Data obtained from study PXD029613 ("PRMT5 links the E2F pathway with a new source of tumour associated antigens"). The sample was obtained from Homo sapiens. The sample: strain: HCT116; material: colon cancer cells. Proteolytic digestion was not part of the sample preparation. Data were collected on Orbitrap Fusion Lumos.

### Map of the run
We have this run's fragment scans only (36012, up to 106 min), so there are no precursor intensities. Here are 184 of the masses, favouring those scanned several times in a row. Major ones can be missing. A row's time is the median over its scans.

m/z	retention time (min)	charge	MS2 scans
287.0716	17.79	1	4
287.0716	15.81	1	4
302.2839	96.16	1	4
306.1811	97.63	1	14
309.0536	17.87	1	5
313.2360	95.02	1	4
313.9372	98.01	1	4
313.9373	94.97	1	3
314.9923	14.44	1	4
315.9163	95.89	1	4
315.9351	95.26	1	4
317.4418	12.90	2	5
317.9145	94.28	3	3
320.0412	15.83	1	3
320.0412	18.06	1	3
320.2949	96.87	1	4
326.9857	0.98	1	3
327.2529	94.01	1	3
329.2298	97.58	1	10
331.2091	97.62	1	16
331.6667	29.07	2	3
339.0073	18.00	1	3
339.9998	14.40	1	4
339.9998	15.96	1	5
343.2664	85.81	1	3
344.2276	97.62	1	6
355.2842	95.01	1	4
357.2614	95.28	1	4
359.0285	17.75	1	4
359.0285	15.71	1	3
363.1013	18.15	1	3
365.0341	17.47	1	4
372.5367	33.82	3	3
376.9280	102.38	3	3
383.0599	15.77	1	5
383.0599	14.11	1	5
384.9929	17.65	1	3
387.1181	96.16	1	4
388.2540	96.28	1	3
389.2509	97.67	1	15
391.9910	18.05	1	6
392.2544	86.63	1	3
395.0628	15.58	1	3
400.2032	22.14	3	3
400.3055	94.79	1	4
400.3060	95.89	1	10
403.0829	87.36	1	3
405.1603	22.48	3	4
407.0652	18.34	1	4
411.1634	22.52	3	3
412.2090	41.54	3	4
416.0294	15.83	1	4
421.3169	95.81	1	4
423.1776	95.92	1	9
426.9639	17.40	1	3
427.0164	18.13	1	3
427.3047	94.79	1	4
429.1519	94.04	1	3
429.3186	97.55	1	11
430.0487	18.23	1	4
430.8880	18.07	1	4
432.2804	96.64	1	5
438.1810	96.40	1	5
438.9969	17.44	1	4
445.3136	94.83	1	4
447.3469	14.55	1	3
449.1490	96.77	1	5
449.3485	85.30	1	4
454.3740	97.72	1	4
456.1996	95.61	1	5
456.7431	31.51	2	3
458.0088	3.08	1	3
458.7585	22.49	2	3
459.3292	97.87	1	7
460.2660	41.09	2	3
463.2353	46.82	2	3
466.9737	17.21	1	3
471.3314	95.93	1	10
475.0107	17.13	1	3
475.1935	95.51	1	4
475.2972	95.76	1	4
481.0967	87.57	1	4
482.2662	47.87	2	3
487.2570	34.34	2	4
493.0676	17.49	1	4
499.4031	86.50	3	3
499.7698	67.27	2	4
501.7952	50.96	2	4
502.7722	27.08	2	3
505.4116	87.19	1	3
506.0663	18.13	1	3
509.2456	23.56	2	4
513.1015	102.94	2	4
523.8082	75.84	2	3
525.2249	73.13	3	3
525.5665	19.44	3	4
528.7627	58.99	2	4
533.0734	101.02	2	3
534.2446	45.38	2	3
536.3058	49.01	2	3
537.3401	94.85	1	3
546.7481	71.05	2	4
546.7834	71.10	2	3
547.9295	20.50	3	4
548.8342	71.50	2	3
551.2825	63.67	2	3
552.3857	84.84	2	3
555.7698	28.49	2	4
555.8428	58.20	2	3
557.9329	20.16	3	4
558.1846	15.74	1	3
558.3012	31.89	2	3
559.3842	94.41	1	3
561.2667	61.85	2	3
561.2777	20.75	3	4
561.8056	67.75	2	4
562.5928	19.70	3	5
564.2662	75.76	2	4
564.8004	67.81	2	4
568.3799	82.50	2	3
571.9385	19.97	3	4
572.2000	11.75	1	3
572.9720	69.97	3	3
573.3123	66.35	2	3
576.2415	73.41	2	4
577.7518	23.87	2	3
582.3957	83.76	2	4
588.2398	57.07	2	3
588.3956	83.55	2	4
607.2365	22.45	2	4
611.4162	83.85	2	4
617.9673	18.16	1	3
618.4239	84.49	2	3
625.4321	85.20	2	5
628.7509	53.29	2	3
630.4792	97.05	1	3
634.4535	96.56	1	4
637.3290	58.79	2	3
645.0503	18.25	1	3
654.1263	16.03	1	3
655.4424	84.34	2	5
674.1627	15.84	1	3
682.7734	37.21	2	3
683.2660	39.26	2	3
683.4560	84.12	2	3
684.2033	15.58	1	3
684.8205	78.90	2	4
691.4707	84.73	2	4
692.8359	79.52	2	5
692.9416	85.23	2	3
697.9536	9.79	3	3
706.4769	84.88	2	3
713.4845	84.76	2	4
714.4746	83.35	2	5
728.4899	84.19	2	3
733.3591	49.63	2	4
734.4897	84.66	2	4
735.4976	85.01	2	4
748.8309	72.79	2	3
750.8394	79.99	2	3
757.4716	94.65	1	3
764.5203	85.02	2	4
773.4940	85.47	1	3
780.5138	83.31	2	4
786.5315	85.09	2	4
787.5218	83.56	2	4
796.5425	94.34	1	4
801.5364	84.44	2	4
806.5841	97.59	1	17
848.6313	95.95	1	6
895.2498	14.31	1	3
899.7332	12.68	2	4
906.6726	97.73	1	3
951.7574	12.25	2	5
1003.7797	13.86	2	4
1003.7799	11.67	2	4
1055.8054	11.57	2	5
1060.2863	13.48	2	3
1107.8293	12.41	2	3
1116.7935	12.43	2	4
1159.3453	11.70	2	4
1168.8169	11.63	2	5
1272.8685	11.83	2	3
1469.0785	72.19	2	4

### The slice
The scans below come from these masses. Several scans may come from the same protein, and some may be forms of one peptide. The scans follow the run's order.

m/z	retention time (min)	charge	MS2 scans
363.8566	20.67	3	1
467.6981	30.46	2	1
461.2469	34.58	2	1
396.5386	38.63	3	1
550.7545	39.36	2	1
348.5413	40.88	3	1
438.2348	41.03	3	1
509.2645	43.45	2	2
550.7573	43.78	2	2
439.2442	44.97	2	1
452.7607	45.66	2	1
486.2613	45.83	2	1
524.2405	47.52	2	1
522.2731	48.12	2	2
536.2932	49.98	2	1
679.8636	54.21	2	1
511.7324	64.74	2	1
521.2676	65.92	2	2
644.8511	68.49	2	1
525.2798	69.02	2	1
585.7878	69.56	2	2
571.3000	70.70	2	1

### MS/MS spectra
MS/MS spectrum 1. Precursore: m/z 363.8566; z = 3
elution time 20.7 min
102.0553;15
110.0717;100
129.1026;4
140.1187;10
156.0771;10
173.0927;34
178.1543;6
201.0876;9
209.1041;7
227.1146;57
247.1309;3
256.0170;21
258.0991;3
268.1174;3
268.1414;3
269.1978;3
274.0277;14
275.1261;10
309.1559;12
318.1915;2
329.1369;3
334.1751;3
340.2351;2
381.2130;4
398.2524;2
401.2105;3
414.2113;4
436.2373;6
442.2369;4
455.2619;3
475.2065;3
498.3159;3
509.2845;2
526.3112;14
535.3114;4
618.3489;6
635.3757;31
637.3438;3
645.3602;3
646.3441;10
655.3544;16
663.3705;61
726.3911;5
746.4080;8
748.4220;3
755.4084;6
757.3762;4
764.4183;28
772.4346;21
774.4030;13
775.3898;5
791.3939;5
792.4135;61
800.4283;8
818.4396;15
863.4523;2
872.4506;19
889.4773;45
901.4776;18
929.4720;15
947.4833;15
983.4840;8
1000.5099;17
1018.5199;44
Best match: AEQRLQHHA (confidence 99%)
From: Triple functional domain protein (TRIO, O75962)
Labelled peaks: 102.0553 = imm. E, 110.0717 = imm. H, 173.0927 = a2, 201.0876 = b2, 209.1041 = y2-H2O, 227.1146 = y2, 381.2130 = y6++, 398.2524 = int QRL, 414.2113 = int EQR, 475.2065 = y4-NH3, 526.3112 = int QRLQ, 535.3114 = int RLQH, 726.3911 = b6, 863.4523 = b7, 872.4506 = y7-NH3, 889.4773 = y7, 983.4840 = b8-NH3, 1000.5099 = b8, 1018.5199 = y8

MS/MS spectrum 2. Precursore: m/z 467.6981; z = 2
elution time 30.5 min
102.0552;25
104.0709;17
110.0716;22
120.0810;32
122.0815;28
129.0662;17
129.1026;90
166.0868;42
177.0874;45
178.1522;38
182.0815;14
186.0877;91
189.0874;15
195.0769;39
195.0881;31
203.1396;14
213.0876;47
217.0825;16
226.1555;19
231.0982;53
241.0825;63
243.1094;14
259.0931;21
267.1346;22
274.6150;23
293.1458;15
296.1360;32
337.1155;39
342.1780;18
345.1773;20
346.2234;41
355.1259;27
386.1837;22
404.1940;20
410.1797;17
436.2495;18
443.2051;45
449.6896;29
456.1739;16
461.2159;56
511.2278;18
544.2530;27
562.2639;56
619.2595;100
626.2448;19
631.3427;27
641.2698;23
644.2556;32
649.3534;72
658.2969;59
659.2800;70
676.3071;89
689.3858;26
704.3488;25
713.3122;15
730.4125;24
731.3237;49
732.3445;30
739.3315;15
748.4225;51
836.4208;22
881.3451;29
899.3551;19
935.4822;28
Best match: EENTGHTF (confidence 99%)
From: Alpha-ketoglutarate-dependent dioxygenase alkB homolog 3 (ALKBH3, Q96Q83)
Labelled peaks: 102.0552 = a1, 110.0716 = imm. H, 120.0810 = imm. F, 166.0868 = y1, 231.0982 = a2, 241.0825 = b2-H2O, 259.0931 = b2, 267.1346 = y2, 296.1360 = int TGH, 355.1259 = b3-H2O, 386.1837 = y3-H2O, 404.1940 = y3, 410.1797 = int NTGH, 443.2051 = y4-H2O, 456.1739 = b4-H2O, 461.2159 = y4, 544.2530 = y5-H2O, 562.2639 = y5, 658.2969 = y6-H2O, 659.2800 = y6-NH3, 676.3071 = y6

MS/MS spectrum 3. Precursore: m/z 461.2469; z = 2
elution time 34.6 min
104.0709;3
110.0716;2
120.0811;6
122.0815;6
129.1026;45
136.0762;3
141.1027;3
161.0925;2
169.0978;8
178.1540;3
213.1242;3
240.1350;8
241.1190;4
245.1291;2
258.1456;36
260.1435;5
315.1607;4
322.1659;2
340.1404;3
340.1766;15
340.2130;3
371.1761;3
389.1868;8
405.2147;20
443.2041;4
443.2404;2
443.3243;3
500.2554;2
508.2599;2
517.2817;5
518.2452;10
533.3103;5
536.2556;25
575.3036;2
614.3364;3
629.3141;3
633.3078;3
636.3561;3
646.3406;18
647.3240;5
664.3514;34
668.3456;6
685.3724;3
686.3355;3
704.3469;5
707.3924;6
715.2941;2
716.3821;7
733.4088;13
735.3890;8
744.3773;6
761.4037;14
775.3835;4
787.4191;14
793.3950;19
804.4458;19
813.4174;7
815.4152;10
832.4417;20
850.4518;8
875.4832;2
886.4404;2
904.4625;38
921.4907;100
Best match: KEMKFPAA (confidence 99%)
From: Probable ATP-dependent RNA helicase DDX41 (DDX41, Q9UJV9)
Labelled peaks: 120.0811 = imm. F, 161.0925 = y2, 240.1350 = b2-H2O, 241.1190 = b2-NH3, 258.1456 = b2, 371.1761 = b3-H2O, 389.1868 = b3, 405.2147 = y4, 500.2554 = b4-NH3, 517.2817 = b4, 533.3103 = y5, 536.2556 = int EMKF, 636.3561 = a5, 646.3406 = b5-H2O, 647.3240 = b5-NH3, 664.3514 = b5, 733.4088 = a6, 744.3773 = b6-NH3, 761.4037 = b6, 775.3835 = y7-H2O, 793.3950 = y7, 804.4458 = a7, 815.4152 = b7-NH3, 832.4417 = b7, 921.4907 = precursor

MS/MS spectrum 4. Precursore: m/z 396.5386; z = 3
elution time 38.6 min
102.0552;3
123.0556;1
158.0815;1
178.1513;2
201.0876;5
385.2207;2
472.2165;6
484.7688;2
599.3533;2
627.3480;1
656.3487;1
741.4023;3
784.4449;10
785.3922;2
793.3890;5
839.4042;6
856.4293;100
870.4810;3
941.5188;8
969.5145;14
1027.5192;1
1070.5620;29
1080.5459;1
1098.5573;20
Best match: AERDLRDIEA (confidence 99%)
From: Protein strawberry notch homolog 2 (SBNO2, Q9Y2G9)
Labelled peaks: 102.0552 = imm. E, 201.0876 = b2, 385.2207 = int RDL, 472.2165 = b4, 741.4023 = b6, 839.4042 = b7-NH3, 856.4293 = b7, 941.5188 = a8, 969.5145 = b8, 1070.5620 = a9, 1080.5459 = b9-H2O, 1098.5573 = b9

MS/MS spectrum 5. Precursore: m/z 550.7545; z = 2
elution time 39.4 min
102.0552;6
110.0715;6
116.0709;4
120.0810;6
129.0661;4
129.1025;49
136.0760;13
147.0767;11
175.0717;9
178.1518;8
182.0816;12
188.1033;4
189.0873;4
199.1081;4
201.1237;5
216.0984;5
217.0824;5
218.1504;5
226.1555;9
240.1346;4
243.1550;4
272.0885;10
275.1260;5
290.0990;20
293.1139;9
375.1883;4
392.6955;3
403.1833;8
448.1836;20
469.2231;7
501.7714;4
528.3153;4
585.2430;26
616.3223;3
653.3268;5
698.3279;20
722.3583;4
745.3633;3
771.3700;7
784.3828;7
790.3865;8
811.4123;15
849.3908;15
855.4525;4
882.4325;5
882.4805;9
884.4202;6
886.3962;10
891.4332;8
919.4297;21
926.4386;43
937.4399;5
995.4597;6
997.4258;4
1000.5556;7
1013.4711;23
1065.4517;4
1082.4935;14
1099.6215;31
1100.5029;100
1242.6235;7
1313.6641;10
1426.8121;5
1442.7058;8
Best match: SSDLLHHEY (confidence 99%)
From: Cyclin-dependent kinase-like 3 (CDKL3, Q8IVW4)
Labelled peaks: 102.0552 = imm. E, 110.0715 = imm. H, 136.0760 = imm. Y, 147.0767 = a2, 175.0717 = b2, 182.0816 = y1, 272.0885 = b3-H2O, 290.0990 = b3, 293.1139 = y2-H2O, 375.1883 = a4, 403.1833 = b4, 448.1836 = y3, 585.2430 = y4, 653.3268 = b6, 698.3279 = y5, 790.3865 = b7, 811.4123 = y6, 891.4332 = a8, 919.4297 = b8, 926.4386 = y7, 995.4597 = y8-H2O, 1013.4711 = y8, 1100.5029 = precursor

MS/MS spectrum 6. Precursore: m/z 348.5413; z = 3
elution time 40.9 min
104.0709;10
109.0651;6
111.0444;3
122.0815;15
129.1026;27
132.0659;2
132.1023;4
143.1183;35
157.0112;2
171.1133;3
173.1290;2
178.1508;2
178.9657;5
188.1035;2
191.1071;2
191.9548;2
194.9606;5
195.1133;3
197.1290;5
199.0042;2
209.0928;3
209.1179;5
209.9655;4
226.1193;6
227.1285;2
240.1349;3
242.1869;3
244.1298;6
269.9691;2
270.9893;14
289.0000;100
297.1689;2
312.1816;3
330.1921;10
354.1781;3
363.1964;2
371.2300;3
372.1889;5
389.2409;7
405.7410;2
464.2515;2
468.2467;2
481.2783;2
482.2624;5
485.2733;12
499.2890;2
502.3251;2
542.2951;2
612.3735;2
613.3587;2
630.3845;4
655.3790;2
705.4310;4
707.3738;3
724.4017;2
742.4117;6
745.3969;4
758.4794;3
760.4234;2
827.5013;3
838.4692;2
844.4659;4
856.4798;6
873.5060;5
Best match: GLDKQIKEI (confidence 99%)
From: 26S proteasome regulatory subunit 8 (PSMC5, P62195)
Labelled peaks: 132.1023 = y1, 143.1183 = a2, 171.1133 = b2, 371.2300 = y3-H2O, 389.2409 = y3, 502.3251 = y4, 542.2951 = b5, 612.3735 = y5-H2O, 613.3587 = y5-NH3, 630.3845 = y5, 655.3790 = b6, 758.4794 = y6, 856.4798 = y7-NH3, 873.5060 = y7

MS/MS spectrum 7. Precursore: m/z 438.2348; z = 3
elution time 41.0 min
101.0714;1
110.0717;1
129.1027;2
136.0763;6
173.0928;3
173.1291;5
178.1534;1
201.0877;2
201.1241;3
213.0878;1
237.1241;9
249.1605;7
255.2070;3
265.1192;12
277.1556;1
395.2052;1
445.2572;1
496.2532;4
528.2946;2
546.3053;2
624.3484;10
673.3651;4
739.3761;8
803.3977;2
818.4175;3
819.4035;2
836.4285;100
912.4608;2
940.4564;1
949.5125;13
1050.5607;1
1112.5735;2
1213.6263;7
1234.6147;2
Best match: VTYIPDKTGRY (confidence 99%)
From: Filamin-B (FLNB, O75369)
Labelled peaks: 136.0763 = imm. Y, 173.1291 = a2, 201.1241 = b2, 213.0878 = int PD, 237.1241 = int TY-CO, 249.1605 = int YI-CO, 265.1192 = int TY, 277.1556 = int YI, 395.2052 = y3, 496.2532 = y4, 624.3484 = y5, 739.3761 = y6, 818.4175 = y7-H2O, 819.4035 = y7-NH3, 836.4285 = y7, 949.5125 = y8, 1112.5735 = y9, 1213.6263 = y10

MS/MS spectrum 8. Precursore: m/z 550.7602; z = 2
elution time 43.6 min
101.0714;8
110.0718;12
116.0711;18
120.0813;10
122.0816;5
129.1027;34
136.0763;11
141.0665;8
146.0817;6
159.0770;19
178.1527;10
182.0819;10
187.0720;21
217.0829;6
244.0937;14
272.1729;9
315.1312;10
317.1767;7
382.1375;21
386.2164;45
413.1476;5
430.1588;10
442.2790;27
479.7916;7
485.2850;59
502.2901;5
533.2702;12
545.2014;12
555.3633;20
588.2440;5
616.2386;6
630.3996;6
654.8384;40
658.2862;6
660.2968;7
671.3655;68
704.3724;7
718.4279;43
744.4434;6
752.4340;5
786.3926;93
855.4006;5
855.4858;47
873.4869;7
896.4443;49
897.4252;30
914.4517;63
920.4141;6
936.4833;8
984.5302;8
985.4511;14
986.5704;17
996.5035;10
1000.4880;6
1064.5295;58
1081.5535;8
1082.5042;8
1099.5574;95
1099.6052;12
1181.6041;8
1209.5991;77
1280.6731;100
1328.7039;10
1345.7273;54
Best match: GEQDWVNRP (confidence 99%)
From: Interferon regulatory factor 2-binding protein 2 (IRF2BP2, Q7Z5L9)
Labelled peaks: 101.0714 = imm. Q, 116.0711 = y1, 159.0770 = a2, 187.0720 = b2, 272.1729 = y2, 315.1312 = b3, 386.2164 = y3, 430.1588 = b4, 485.2850 = y4, 588.2440 = a5, 616.2386 = b5, 671.3655 = y5, 786.3926 = y6, 896.4443 = y7-H2O, 897.4252 = y7-NH3, 914.4517 = y7, 985.4511 = b8
Further peaks fit a co-eluting peptide: DEHYIPRAV/2 at m/z 550.28, with 382.1375 = b3, 442.2790 = y4, 545.2014 = b4, 555.3633 = y5, 658.2862 = b5, 718.4279 = y6, 855.4858 = y7, 984.5302 = y8

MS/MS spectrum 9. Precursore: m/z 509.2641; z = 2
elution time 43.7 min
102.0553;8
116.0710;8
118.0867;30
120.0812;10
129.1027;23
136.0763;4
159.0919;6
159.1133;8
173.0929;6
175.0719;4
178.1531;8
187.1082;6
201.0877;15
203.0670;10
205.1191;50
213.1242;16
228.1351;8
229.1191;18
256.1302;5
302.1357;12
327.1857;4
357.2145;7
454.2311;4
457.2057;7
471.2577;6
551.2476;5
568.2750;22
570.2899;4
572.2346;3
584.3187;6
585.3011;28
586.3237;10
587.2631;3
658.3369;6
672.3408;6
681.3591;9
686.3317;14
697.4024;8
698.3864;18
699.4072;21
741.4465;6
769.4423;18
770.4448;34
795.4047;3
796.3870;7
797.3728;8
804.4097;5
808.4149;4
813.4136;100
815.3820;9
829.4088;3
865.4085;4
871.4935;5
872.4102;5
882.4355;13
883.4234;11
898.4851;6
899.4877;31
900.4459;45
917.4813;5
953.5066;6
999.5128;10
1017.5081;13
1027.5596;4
Best match: KLDNNLDSV (confidence 99%)
From: WD repeat-containing protein 26 (WDR26, Q9H7D7)
Labelled peaks: 118.0867 = y1, 175.0719 = int DS-CO, 187.1082 = y2-H2O, 203.0670 = int DS, 205.1191 = y2, 228.1351 = int NL, 229.1191 = int LD, 302.1357 = y3-H2O, 357.2145 = b3, 454.2311 = b4-NH3, 457.2057 = int LDNN, 471.2577 = b4, 568.2750 = b5-NH3, 585.3011 = b5, 681.3591 = b6-NH3, 698.3864 = b6, 795.4047 = b7-H2O, 796.3870 = b7-NH3, 813.4136 = b7, 872.4102 = y8-NH3, 882.4355 = b8-H2O, 883.4234 = b8-NH3, 900.4459 = b8

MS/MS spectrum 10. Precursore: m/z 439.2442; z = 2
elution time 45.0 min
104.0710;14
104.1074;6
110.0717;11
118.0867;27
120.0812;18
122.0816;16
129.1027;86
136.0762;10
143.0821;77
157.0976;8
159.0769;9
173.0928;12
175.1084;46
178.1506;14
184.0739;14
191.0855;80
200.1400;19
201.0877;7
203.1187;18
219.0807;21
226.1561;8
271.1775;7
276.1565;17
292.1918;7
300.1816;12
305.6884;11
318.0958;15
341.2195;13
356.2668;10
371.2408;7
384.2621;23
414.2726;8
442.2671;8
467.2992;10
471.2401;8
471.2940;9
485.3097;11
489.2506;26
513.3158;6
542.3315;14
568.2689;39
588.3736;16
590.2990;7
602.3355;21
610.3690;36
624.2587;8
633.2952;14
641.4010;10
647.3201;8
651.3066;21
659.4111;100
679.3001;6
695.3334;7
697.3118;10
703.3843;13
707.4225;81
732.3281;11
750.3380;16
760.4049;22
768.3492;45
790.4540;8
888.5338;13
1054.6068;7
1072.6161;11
Best match: SMAKAITGV (confidence 99%)
From: Serine/threonine-protein kinase TBK1 (TBK1, Q9UHD2)
Labelled peaks: 118.0867 = y1, 157.0976 = y2-H2O, 175.1084 = y2, 191.0855 = a2, 219.0807 = b2, 271.1775 = int AKA, 276.1565 = y3, 384.2621 = int AKAI, 414.2726 = int KAIT, 442.2671 = y5-H2O, 471.2401 = b5-H2O, 489.2506 = b5, 588.3736 = y6, 602.3355 = b6, 641.4010 = y7-H2O, 659.4111 = y7, 703.3843 = b7, 760.4049 = b8, 790.4540 = y8

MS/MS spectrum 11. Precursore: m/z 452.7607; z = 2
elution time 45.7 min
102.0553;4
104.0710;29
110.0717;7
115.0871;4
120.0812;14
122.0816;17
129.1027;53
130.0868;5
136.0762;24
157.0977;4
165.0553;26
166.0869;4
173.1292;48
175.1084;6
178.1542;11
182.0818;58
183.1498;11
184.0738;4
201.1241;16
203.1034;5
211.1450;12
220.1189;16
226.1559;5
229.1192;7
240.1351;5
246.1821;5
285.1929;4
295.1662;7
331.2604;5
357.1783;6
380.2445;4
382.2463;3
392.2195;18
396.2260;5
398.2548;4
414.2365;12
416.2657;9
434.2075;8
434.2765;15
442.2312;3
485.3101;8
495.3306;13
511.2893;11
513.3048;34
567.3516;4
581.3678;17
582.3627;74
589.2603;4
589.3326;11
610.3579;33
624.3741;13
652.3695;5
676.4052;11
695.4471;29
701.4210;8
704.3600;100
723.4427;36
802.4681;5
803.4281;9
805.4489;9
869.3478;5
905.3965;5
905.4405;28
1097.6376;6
Best match: VEKGVPLY (confidence 99%)
From: Alpha-enolase (ENO1, P06733)
Labelled peaks: 102.0553 = imm. E, 136.0762 = imm. Y, 182.0818 = y1, 201.1241 = a2, 229.1192 = b2, 285.1929 = int KGV, 295.1662 = y2, 382.2463 = int KGVP, 392.2195 = y3, 396.2260 = b4-H2O, 414.2365 = b4, 485.3101 = a5, 513.3048 = b5, 582.3627 = a6, 610.3579 = b6, 676.4052 = y6, 695.4471 = a7, 723.4427 = b7, 805.4489 = y7

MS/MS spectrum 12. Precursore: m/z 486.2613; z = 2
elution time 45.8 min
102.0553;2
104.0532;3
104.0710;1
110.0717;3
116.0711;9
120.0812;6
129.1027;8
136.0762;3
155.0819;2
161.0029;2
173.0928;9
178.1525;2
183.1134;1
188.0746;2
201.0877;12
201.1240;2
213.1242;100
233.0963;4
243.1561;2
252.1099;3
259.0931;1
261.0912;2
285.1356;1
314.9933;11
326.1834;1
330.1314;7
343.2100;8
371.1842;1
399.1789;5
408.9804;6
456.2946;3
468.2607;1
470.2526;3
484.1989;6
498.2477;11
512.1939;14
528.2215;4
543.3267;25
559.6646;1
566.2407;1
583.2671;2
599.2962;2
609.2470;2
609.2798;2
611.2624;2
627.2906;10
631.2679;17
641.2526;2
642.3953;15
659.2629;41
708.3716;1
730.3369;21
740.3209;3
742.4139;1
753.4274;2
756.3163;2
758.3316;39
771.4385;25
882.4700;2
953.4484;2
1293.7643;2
Best match: AEEVSLPRA (confidence 99%)
From: Insulin receptor substrate 1 (IRS1, P35568)
Labelled peaks: 102.0553 = imm. E, 173.0928 = a2, 201.0877 = b2, 326.1834 = y3-NH3, 330.1314 = b3, 343.2100 = y3, 456.2946 = y4, 543.3267 = y5, 642.3953 = y6, 753.4274 = y7-H2O, 771.4385 = y7, 882.4700 = b8

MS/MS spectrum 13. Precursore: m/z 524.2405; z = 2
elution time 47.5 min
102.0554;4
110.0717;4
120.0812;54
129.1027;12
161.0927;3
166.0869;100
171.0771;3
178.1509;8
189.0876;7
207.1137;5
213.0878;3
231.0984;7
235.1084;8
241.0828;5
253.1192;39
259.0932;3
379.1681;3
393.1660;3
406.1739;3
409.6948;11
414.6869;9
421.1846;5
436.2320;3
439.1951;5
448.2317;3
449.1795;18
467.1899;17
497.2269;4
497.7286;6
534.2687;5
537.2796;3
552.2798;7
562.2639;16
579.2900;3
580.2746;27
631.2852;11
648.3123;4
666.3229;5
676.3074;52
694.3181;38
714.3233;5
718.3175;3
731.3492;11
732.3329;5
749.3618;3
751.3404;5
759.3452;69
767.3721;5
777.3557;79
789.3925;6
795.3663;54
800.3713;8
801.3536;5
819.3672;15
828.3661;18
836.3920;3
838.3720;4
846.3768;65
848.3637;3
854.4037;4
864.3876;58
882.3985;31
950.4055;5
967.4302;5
Best match: EEAHLNTSF (confidence 99%)
From: MOB kinase activator 1A (MOB1A, Q9H8S9) (or a close relative)
Labelled peaks: 102.0554 = a1, 110.0717 = imm. H, 120.0812 = imm. F, 161.0927 = int TS-CO, 166.0869 = y1, 171.0771 = int TS-H2O, 189.0876 = int TS, 231.0984 = a2, 235.1084 = y2-H2O, 241.0828 = b2-H2O, 253.1192 = y2, 259.0932 = b2, 436.2320 = int AHLN, 439.1951 = a4, 449.1795 = b4-H2O, 467.1899 = b4, 552.2798 = a5, 562.2639 = b5-H2O, 580.2746 = b5, 666.3229 = a6, 676.3074 = b6-H2O, 694.3181 = b6, 767.3721 = a7, 777.3557 = b7-H2O, 789.3925 = y7, 795.3663 = b7, 854.4037 = a8, 864.3876 = b8-H2O, 882.3985 = b8

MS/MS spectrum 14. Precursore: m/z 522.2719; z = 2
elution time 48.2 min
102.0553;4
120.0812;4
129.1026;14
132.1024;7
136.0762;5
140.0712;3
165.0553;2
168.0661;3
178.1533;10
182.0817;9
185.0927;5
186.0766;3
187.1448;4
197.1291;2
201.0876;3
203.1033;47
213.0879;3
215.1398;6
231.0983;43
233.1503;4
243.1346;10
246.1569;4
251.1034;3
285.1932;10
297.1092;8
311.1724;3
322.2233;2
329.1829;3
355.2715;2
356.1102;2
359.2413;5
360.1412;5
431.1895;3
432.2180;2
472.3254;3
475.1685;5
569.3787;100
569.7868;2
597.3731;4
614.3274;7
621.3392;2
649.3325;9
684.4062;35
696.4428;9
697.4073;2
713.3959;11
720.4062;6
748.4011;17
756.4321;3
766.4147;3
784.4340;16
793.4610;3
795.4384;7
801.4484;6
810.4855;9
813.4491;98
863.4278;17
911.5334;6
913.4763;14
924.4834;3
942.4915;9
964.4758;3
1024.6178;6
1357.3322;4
Best match: TEEDPILRA (confidence 99%)
From: Short transient receptor potential channel 1 (TRPC1, P48995)
Labelled peaks: 102.0553 = imm. E, 203.1033 = a2, 213.0879 = b2-H2O, 231.0983 = b2, 246.1569 = y2, 285.1932 = y5++, 359.2413 = y3, 360.1412 = b3, 472.3254 = y4, 475.1685 = b4, 569.3787 = y5, 684.4062 = y6, 795.4384 = y7-H2O, 813.4491 = y7, 924.4834 = y8-H2O, 942.4915 = y8
Further peaks fit a co-eluting peptide: KLINQVNTI/2 at m/z 521.82, with 132.1024 = y1, 233.1503 = y2, 355.2715 = b3, 597.3731 = b5, 696.4428 = b6, 801.4484 = y7, 810.4855 = b7, 911.5334 = b8

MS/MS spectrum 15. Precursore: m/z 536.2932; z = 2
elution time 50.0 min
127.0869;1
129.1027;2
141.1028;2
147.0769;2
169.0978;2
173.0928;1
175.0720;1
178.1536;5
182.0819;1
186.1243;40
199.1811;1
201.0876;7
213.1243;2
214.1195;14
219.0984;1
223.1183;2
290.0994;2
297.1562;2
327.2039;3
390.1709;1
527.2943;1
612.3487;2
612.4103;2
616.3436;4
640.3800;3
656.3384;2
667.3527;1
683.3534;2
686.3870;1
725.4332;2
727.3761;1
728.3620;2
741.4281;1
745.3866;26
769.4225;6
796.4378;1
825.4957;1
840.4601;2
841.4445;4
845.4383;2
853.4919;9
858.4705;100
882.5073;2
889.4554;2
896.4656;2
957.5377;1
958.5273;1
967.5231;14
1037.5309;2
Best match: NVIERLQEA (confidence 99%)
From: Protein UXT (UXT, Q9UBK9)
Labelled peaks: 186.1243 = a2, 201.0876 = y2-H2O, 214.1195 = b2, 219.0984 = y2, 327.2039 = b3, 527.2943 = precursor-H2O++, 612.3487 = b5, 616.3436 = y5, 725.4332 = b6, 727.3761 = y6-H2O, 728.3620 = y6-NH3, 745.3866 = y6, 825.4957 = a7, 840.4601 = y7-H2O, 841.4445 = y7-NH3, 853.4919 = b7, 858.4705 = y7, 957.5377 = y8

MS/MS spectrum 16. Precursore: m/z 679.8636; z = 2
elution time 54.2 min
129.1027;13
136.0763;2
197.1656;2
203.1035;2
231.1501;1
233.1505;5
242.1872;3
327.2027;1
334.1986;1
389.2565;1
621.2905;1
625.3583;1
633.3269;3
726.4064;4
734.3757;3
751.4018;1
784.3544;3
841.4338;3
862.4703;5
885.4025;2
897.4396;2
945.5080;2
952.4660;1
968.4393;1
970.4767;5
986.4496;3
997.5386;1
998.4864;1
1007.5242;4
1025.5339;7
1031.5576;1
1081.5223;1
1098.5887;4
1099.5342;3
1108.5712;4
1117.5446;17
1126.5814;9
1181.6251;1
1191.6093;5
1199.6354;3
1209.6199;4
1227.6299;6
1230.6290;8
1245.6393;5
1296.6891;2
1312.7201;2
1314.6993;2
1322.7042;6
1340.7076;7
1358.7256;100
Best match: KLFEDTKYTTL (confidence 99%)
From: Testin (TES, Q9UGI8)
Labelled peaks: 136.0763 = imm. Y, 233.1505 = y2, 242.1872 = b2, 334.1986 = y3, 389.2565 = b3, 625.3583 = y5, 633.3269 = b5, 726.4064 = y6, 734.3757 = b6, 841.4338 = y7, 862.4703 = b7, 952.4660 = y8-H2O, 970.4767 = y8, 997.5386 = a8, 1007.5242 = b8-H2O, 1025.5339 = b8, 1098.5887 = a9, 1099.5342 = y9-H2O, 1108.5712 = b9-H2O, 1117.5446 = y9, 1126.5814 = b9, 1199.6354 = a10, 1209.6199 = b10-H2O, 1227.6299 = b10, 1230.6290 = y10, 1358.7256 = precursor

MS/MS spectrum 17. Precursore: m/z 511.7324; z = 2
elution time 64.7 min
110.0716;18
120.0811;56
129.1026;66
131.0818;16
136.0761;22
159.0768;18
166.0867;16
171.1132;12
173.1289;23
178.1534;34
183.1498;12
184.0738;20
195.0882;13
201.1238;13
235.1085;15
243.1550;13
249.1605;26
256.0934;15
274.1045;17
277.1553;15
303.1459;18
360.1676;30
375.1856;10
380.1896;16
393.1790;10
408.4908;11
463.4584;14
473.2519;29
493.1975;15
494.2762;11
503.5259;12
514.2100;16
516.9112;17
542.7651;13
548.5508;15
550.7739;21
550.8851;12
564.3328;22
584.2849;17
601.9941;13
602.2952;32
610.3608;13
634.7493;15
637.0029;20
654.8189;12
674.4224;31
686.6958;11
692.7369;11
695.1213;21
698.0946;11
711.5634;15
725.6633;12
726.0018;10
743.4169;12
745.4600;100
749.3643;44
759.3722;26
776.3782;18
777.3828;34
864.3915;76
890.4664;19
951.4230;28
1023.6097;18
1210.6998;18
Best match: ASDFEIGHF (confidence 99%)
From: Nucleosome assembly protein 1-like 4 (NAP1L4, Q99733)
Labelled peaks: 110.0716 = imm. H, 120.0811 = imm. F, 131.0818 = a2, 159.0768 = b2, 166.0867 = y1, 256.0934 = b3-H2O, 274.1045 = b3, 303.1459 = y2, 360.1676 = y3, 375.1856 = y6++, 473.2519 = y4, 584.2849 = y5-H2O, 602.2952 = y5, 749.3643 = y6, 864.3915 = y7, 951.4230 = y8

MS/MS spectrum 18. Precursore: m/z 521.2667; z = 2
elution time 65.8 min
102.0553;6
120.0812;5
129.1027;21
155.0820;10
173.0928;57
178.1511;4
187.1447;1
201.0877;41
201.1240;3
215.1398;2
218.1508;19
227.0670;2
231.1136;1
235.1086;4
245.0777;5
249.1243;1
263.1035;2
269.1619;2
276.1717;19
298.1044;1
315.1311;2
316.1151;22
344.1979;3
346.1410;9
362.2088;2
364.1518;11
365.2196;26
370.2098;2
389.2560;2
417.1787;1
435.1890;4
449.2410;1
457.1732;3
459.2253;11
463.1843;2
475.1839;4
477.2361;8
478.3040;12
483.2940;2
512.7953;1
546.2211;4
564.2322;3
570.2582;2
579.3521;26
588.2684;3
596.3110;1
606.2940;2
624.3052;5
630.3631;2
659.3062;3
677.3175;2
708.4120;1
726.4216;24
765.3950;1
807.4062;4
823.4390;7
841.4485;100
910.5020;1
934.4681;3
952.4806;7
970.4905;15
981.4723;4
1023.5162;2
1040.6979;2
Best match: AEDFTIFKA (confidence 99%)
From: Cilia- and flagella-associated protein 36 (CFAP36, Q96G28)
Labelled peaks: 102.0553 = imm. E, 120.0812 = imm. F, 173.0928 = a2, 187.1447 = int TI-CO, 201.0877 = b2, 201.1240 = y2-NH3, 215.1398 = int TI, 218.1508 = y2, 227.0670 = int ED-H2O, 231.1136 = int FT-H2O, 235.1086 = int DF-CO, 245.0777 = int ED, 249.1243 = int FT, 263.1035 = int DF, 276.1717 = int FK, 298.1044 = b3-H2O, 316.1151 = b3, 344.1979 = int FTI-H2O, 346.1410 = int DFT-H2O, 362.2088 = int FTI, 364.1518 = int DFT, 365.2196 = y3, 389.2560 = int IFK, 435.1890 = a4, 463.1843 = b4, 477.2361 = y8-NH3++, 478.3040 = y4, 546.2211 = b5-H2O, 564.2322 = b5, 579.3521 = y5, 659.3062 = b6-H2O, 677.3175 = b6, 708.4120 = y6-H2O, 726.4216 = y6, 823.4390 = y7-H2O, 841.4485 = y7, 934.4681 = b8-H2O, 952.4806 = b8, 970.4905 = y8

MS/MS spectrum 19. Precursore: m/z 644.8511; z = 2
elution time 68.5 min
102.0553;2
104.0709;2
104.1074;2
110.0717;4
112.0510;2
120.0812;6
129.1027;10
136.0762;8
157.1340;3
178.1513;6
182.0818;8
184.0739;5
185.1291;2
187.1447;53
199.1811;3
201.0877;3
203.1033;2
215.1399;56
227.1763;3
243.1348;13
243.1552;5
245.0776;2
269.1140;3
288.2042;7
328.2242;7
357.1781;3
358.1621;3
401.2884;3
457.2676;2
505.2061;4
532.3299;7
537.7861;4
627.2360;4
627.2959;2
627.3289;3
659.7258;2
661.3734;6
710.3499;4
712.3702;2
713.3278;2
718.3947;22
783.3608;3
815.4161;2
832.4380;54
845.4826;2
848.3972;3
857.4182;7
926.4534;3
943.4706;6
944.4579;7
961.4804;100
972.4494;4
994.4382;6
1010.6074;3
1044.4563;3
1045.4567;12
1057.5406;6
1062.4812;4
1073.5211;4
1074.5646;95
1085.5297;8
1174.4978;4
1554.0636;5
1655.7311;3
Best match: TLIENGEMIRI (confidence 99%)
From: Nucleoporin-62 C-terminal-like protein (NUP62CL, Q9H1M0)
Labelled peaks: 102.0553 = imm. E, 187.1447 = a2, 199.1811 = int LI-CO, 215.1399 = b2, 227.1763 = int LI, 243.1348 = int IE, 288.2042 = y2, 328.2242 = b3, 357.1781 = int IEN, 401.2884 = y3, 457.2676 = b4, 532.3299 = y4, 537.7861 = y9++, 661.3734 = y5, 718.3947 = y6, 815.4161 = y7-NH3, 832.4380 = y7, 943.4706 = y8-H2O, 944.4579 = y8-NH3, 961.4804 = y8, 1057.5406 = y9-NH3, 1074.5646 = y9

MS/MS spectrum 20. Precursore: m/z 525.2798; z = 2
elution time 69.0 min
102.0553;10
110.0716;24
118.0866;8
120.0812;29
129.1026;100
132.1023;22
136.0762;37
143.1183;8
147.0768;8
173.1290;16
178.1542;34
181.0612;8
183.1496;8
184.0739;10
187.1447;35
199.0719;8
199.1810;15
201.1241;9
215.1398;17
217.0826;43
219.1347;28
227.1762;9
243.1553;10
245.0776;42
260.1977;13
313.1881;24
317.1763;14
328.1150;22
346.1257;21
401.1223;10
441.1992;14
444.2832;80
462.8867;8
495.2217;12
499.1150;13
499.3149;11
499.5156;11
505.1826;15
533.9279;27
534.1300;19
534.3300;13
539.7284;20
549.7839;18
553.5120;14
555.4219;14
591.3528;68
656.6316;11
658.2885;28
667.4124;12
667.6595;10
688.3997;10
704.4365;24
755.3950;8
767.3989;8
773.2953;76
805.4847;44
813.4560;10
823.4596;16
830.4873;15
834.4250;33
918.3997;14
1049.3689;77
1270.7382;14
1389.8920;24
Best match: DETLFPSKI (confidence 99%)
From: MOB kinase activator 1A (MOB1A, Q9H8S9) (or a close relative)
Labelled peaks: 102.0553 = imm. E, 120.0812 = imm. F, 132.1023 = y1, 217.0826 = a2, 245.0776 = b2, 260.1977 = y2, 313.1881 = int PSK, 328.1150 = b3-H2O, 346.1257 = b3, 441.1992 = b4-H2O, 444.2832 = y4, 591.3528 = y5, 704.4365 = y6, 805.4847 = y7

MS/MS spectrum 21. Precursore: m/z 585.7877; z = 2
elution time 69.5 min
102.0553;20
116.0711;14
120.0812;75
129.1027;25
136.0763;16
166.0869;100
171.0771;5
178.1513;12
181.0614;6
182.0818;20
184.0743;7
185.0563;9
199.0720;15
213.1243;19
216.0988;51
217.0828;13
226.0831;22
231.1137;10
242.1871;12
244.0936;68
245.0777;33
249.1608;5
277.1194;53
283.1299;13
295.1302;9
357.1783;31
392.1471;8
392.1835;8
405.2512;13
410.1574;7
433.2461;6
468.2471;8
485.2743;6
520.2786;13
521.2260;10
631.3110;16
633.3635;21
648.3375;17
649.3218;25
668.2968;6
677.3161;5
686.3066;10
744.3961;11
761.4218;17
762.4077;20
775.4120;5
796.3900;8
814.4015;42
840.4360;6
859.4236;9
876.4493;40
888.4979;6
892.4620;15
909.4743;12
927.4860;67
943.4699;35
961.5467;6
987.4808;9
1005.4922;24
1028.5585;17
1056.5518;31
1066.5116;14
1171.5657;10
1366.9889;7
Best match: NELKYLDEF (confidence 99%)
From: Unconventional myosin-IXb (MYO9B, Q13459)
Labelled peaks: 102.0553 = imm. E, 120.0812 = imm. F, 136.0763 = imm. Y, 166.0869 = y1, 216.0988 = a2, 217.0828 = int DE-CO, 226.0831 = b2-H2O, 242.1871 = int LK, 244.0936 = b2, 245.0777 = int DE, 277.1194 = y2-H2O, 295.1302 = y2, 357.1783 = b3, 392.1471 = y3-H2O, 392.1835 = int YLD, 405.2512 = int LKY, 410.1574 = y3, 468.2471 = b4-NH3, 485.2743 = b4, 520.2786 = int KYLD, 521.2260 = int YLDE, 631.3110 = b5-NH3, 648.3375 = b5, 668.2968 = y5-H2O, 686.3066 = y5, 744.3961 = b6-NH3, 761.4218 = b6, 796.3900 = y6-H2O, 814.4015 = y6, 859.4236 = b7-NH3, 876.4493 = b7, 909.4743 = y7-H2O, 927.4860 = y7, 987.4808 = b8-H2O, 1005.4922 = b8

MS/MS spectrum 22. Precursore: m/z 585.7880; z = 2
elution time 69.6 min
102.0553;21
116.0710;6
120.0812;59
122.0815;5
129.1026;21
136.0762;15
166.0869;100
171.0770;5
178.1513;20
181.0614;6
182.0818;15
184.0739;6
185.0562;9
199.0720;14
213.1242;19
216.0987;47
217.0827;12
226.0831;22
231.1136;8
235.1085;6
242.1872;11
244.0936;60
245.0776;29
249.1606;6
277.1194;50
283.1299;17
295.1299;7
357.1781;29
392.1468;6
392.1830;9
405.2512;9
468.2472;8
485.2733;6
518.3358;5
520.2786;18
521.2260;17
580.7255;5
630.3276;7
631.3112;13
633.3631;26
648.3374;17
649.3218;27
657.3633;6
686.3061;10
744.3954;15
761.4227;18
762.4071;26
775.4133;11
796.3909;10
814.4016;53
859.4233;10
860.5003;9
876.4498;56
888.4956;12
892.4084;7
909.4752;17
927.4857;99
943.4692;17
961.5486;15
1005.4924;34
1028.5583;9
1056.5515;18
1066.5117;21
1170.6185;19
The same precursor as scan 21 and at about the same time. Shared peaks include scan 21's b6, b7, b8, y1, y2, y5, y6 and y7.
Best match: NELKYLDEF (confidence 99%)
From: Unconventional myosin-IXb (MYO9B, Q13459)
Labelled peaks: 102.0553 = imm. E, 120.0812 = imm. F, 136.0762 = imm. Y, 166.0869 = y1, 216.0987 = a2, 217.0827 = int DE-CO, 226.0831 = b2-H2O, 242.1872 = int LK, 244.0936 = b2, 245.0776 = int DE, 277.1194 = y2-H2O, 295.1299 = y2, 357.1781 = b3, 392.1468 = y3-H2O, 392.1830 = int YLD, 405.2512 = int LKY, 468.2472 = b4-NH3, 485.2733 = b4, 518.3358 = int LKYL, 520.2786 = int KYLD, 521.2260 = int YLDE, 630.3276 = b5-H2O, 631.3112 = b5-NH3, 648.3374 = b5, 686.3061 = y5, 744.3954 = b6-NH3, 761.4227 = b6, 796.3909 = y6-H2O, 814.4016 = y6, 859.4233 = b7-NH3, 876.4498 = b7, 909.4752 = y7-H2O, 927.4857 = y7, 1005.4924 = b8

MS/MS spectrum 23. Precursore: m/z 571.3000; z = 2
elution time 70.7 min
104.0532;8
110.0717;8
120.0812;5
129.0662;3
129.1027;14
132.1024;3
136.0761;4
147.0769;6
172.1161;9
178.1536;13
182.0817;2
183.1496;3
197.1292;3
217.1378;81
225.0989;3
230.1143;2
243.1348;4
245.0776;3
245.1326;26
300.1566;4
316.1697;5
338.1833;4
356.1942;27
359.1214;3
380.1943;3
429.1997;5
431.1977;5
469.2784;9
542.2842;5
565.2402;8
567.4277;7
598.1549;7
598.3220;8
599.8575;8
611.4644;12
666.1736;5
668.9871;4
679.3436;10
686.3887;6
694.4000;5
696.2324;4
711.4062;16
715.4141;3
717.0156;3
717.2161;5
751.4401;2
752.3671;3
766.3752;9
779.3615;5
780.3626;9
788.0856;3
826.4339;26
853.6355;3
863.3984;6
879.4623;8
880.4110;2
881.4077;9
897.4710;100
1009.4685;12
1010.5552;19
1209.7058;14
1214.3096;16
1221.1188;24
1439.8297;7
Best match: MLADIEIHSI (confidence 99%)
From: Phosphorylase b kinase regulatory subunit alpha, skeletal muscle isoform (PHKA1, P46020)
Labelled peaks: 104.0532 = imm. M, 110.0717 = imm. H, 132.1024 = y1, 217.1378 = a2, 225.0989 = int HS, 243.1348 = int IE, 245.1326 = b2, 300.1566 = int LAD, 316.1697 = b3, 338.1833 = y3-H2O, 356.1942 = y3, 380.1943 = int EIH, 429.1997 = int ADIE, 431.1977 = b4, 469.2784 = y4, 598.3220 = y5, 711.4062 = y6, 826.4339 = y7, 879.4623 = y8-H2O, 897.4710 = y8, 1010.5552 = y9

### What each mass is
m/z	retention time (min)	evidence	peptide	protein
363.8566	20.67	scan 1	AEQRLQHHA	TRIO
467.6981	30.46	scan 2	EENTGHTF	ALKBH3
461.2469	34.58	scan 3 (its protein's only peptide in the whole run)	KEMKFPAA	DDX41 (rests on one peptide)
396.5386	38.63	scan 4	AERDLRDIEA	SBNO2
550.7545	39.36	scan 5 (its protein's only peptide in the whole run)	SSDLLHHEY	CDKL3 (rests on one peptide)
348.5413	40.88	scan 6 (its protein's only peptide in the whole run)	GLDKQIKEI	PSMC5 (rests on one peptide)
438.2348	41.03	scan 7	VTYIPDKTGRY	FLNB
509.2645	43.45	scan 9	KLDNNLDSV	WDR26
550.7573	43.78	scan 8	GEQDWVNRP	IRF2BP2
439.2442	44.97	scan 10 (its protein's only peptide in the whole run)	SMAKAITGV	TBK1 (rests on one peptide)
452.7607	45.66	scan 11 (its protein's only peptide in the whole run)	VEKGVPLY	ENO1 (rests on one peptide)
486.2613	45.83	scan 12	AEEVSLPRA	IRS1
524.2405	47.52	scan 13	EEAHLNTSF	MOB1A (or a close relative)
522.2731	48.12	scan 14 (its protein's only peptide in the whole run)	TEEDPILRA	TRPC1 (rests on one peptide)
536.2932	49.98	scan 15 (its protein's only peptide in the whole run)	NVIERLQEA	UXT (rests on one peptide)
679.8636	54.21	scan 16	KLFEDTKYTTL	TES
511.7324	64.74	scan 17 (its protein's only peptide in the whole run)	ASDFEIGHF	NAP1L4 (rests on one peptide)
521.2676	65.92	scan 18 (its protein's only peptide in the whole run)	AEDFTIFKA	CFAP36 (rests on one peptide)
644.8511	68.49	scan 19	TLIENGEMIRI	NUP62CL
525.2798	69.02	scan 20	DETLFPSKI	MOB1A (or a close relative)
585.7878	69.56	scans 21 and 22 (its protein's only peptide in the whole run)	NELKYLDEF	MYO9B (rests on one peptide)
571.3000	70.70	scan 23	MLADIEIHSI	PHKA1

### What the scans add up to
- Scans 13 and 20: 2 peptides of MOB kinase activator 1A (MOB1A, Q9H8S9). These scans cover residues 128-136 and 175-183 of its 216 residues. Each could also come from a close relative.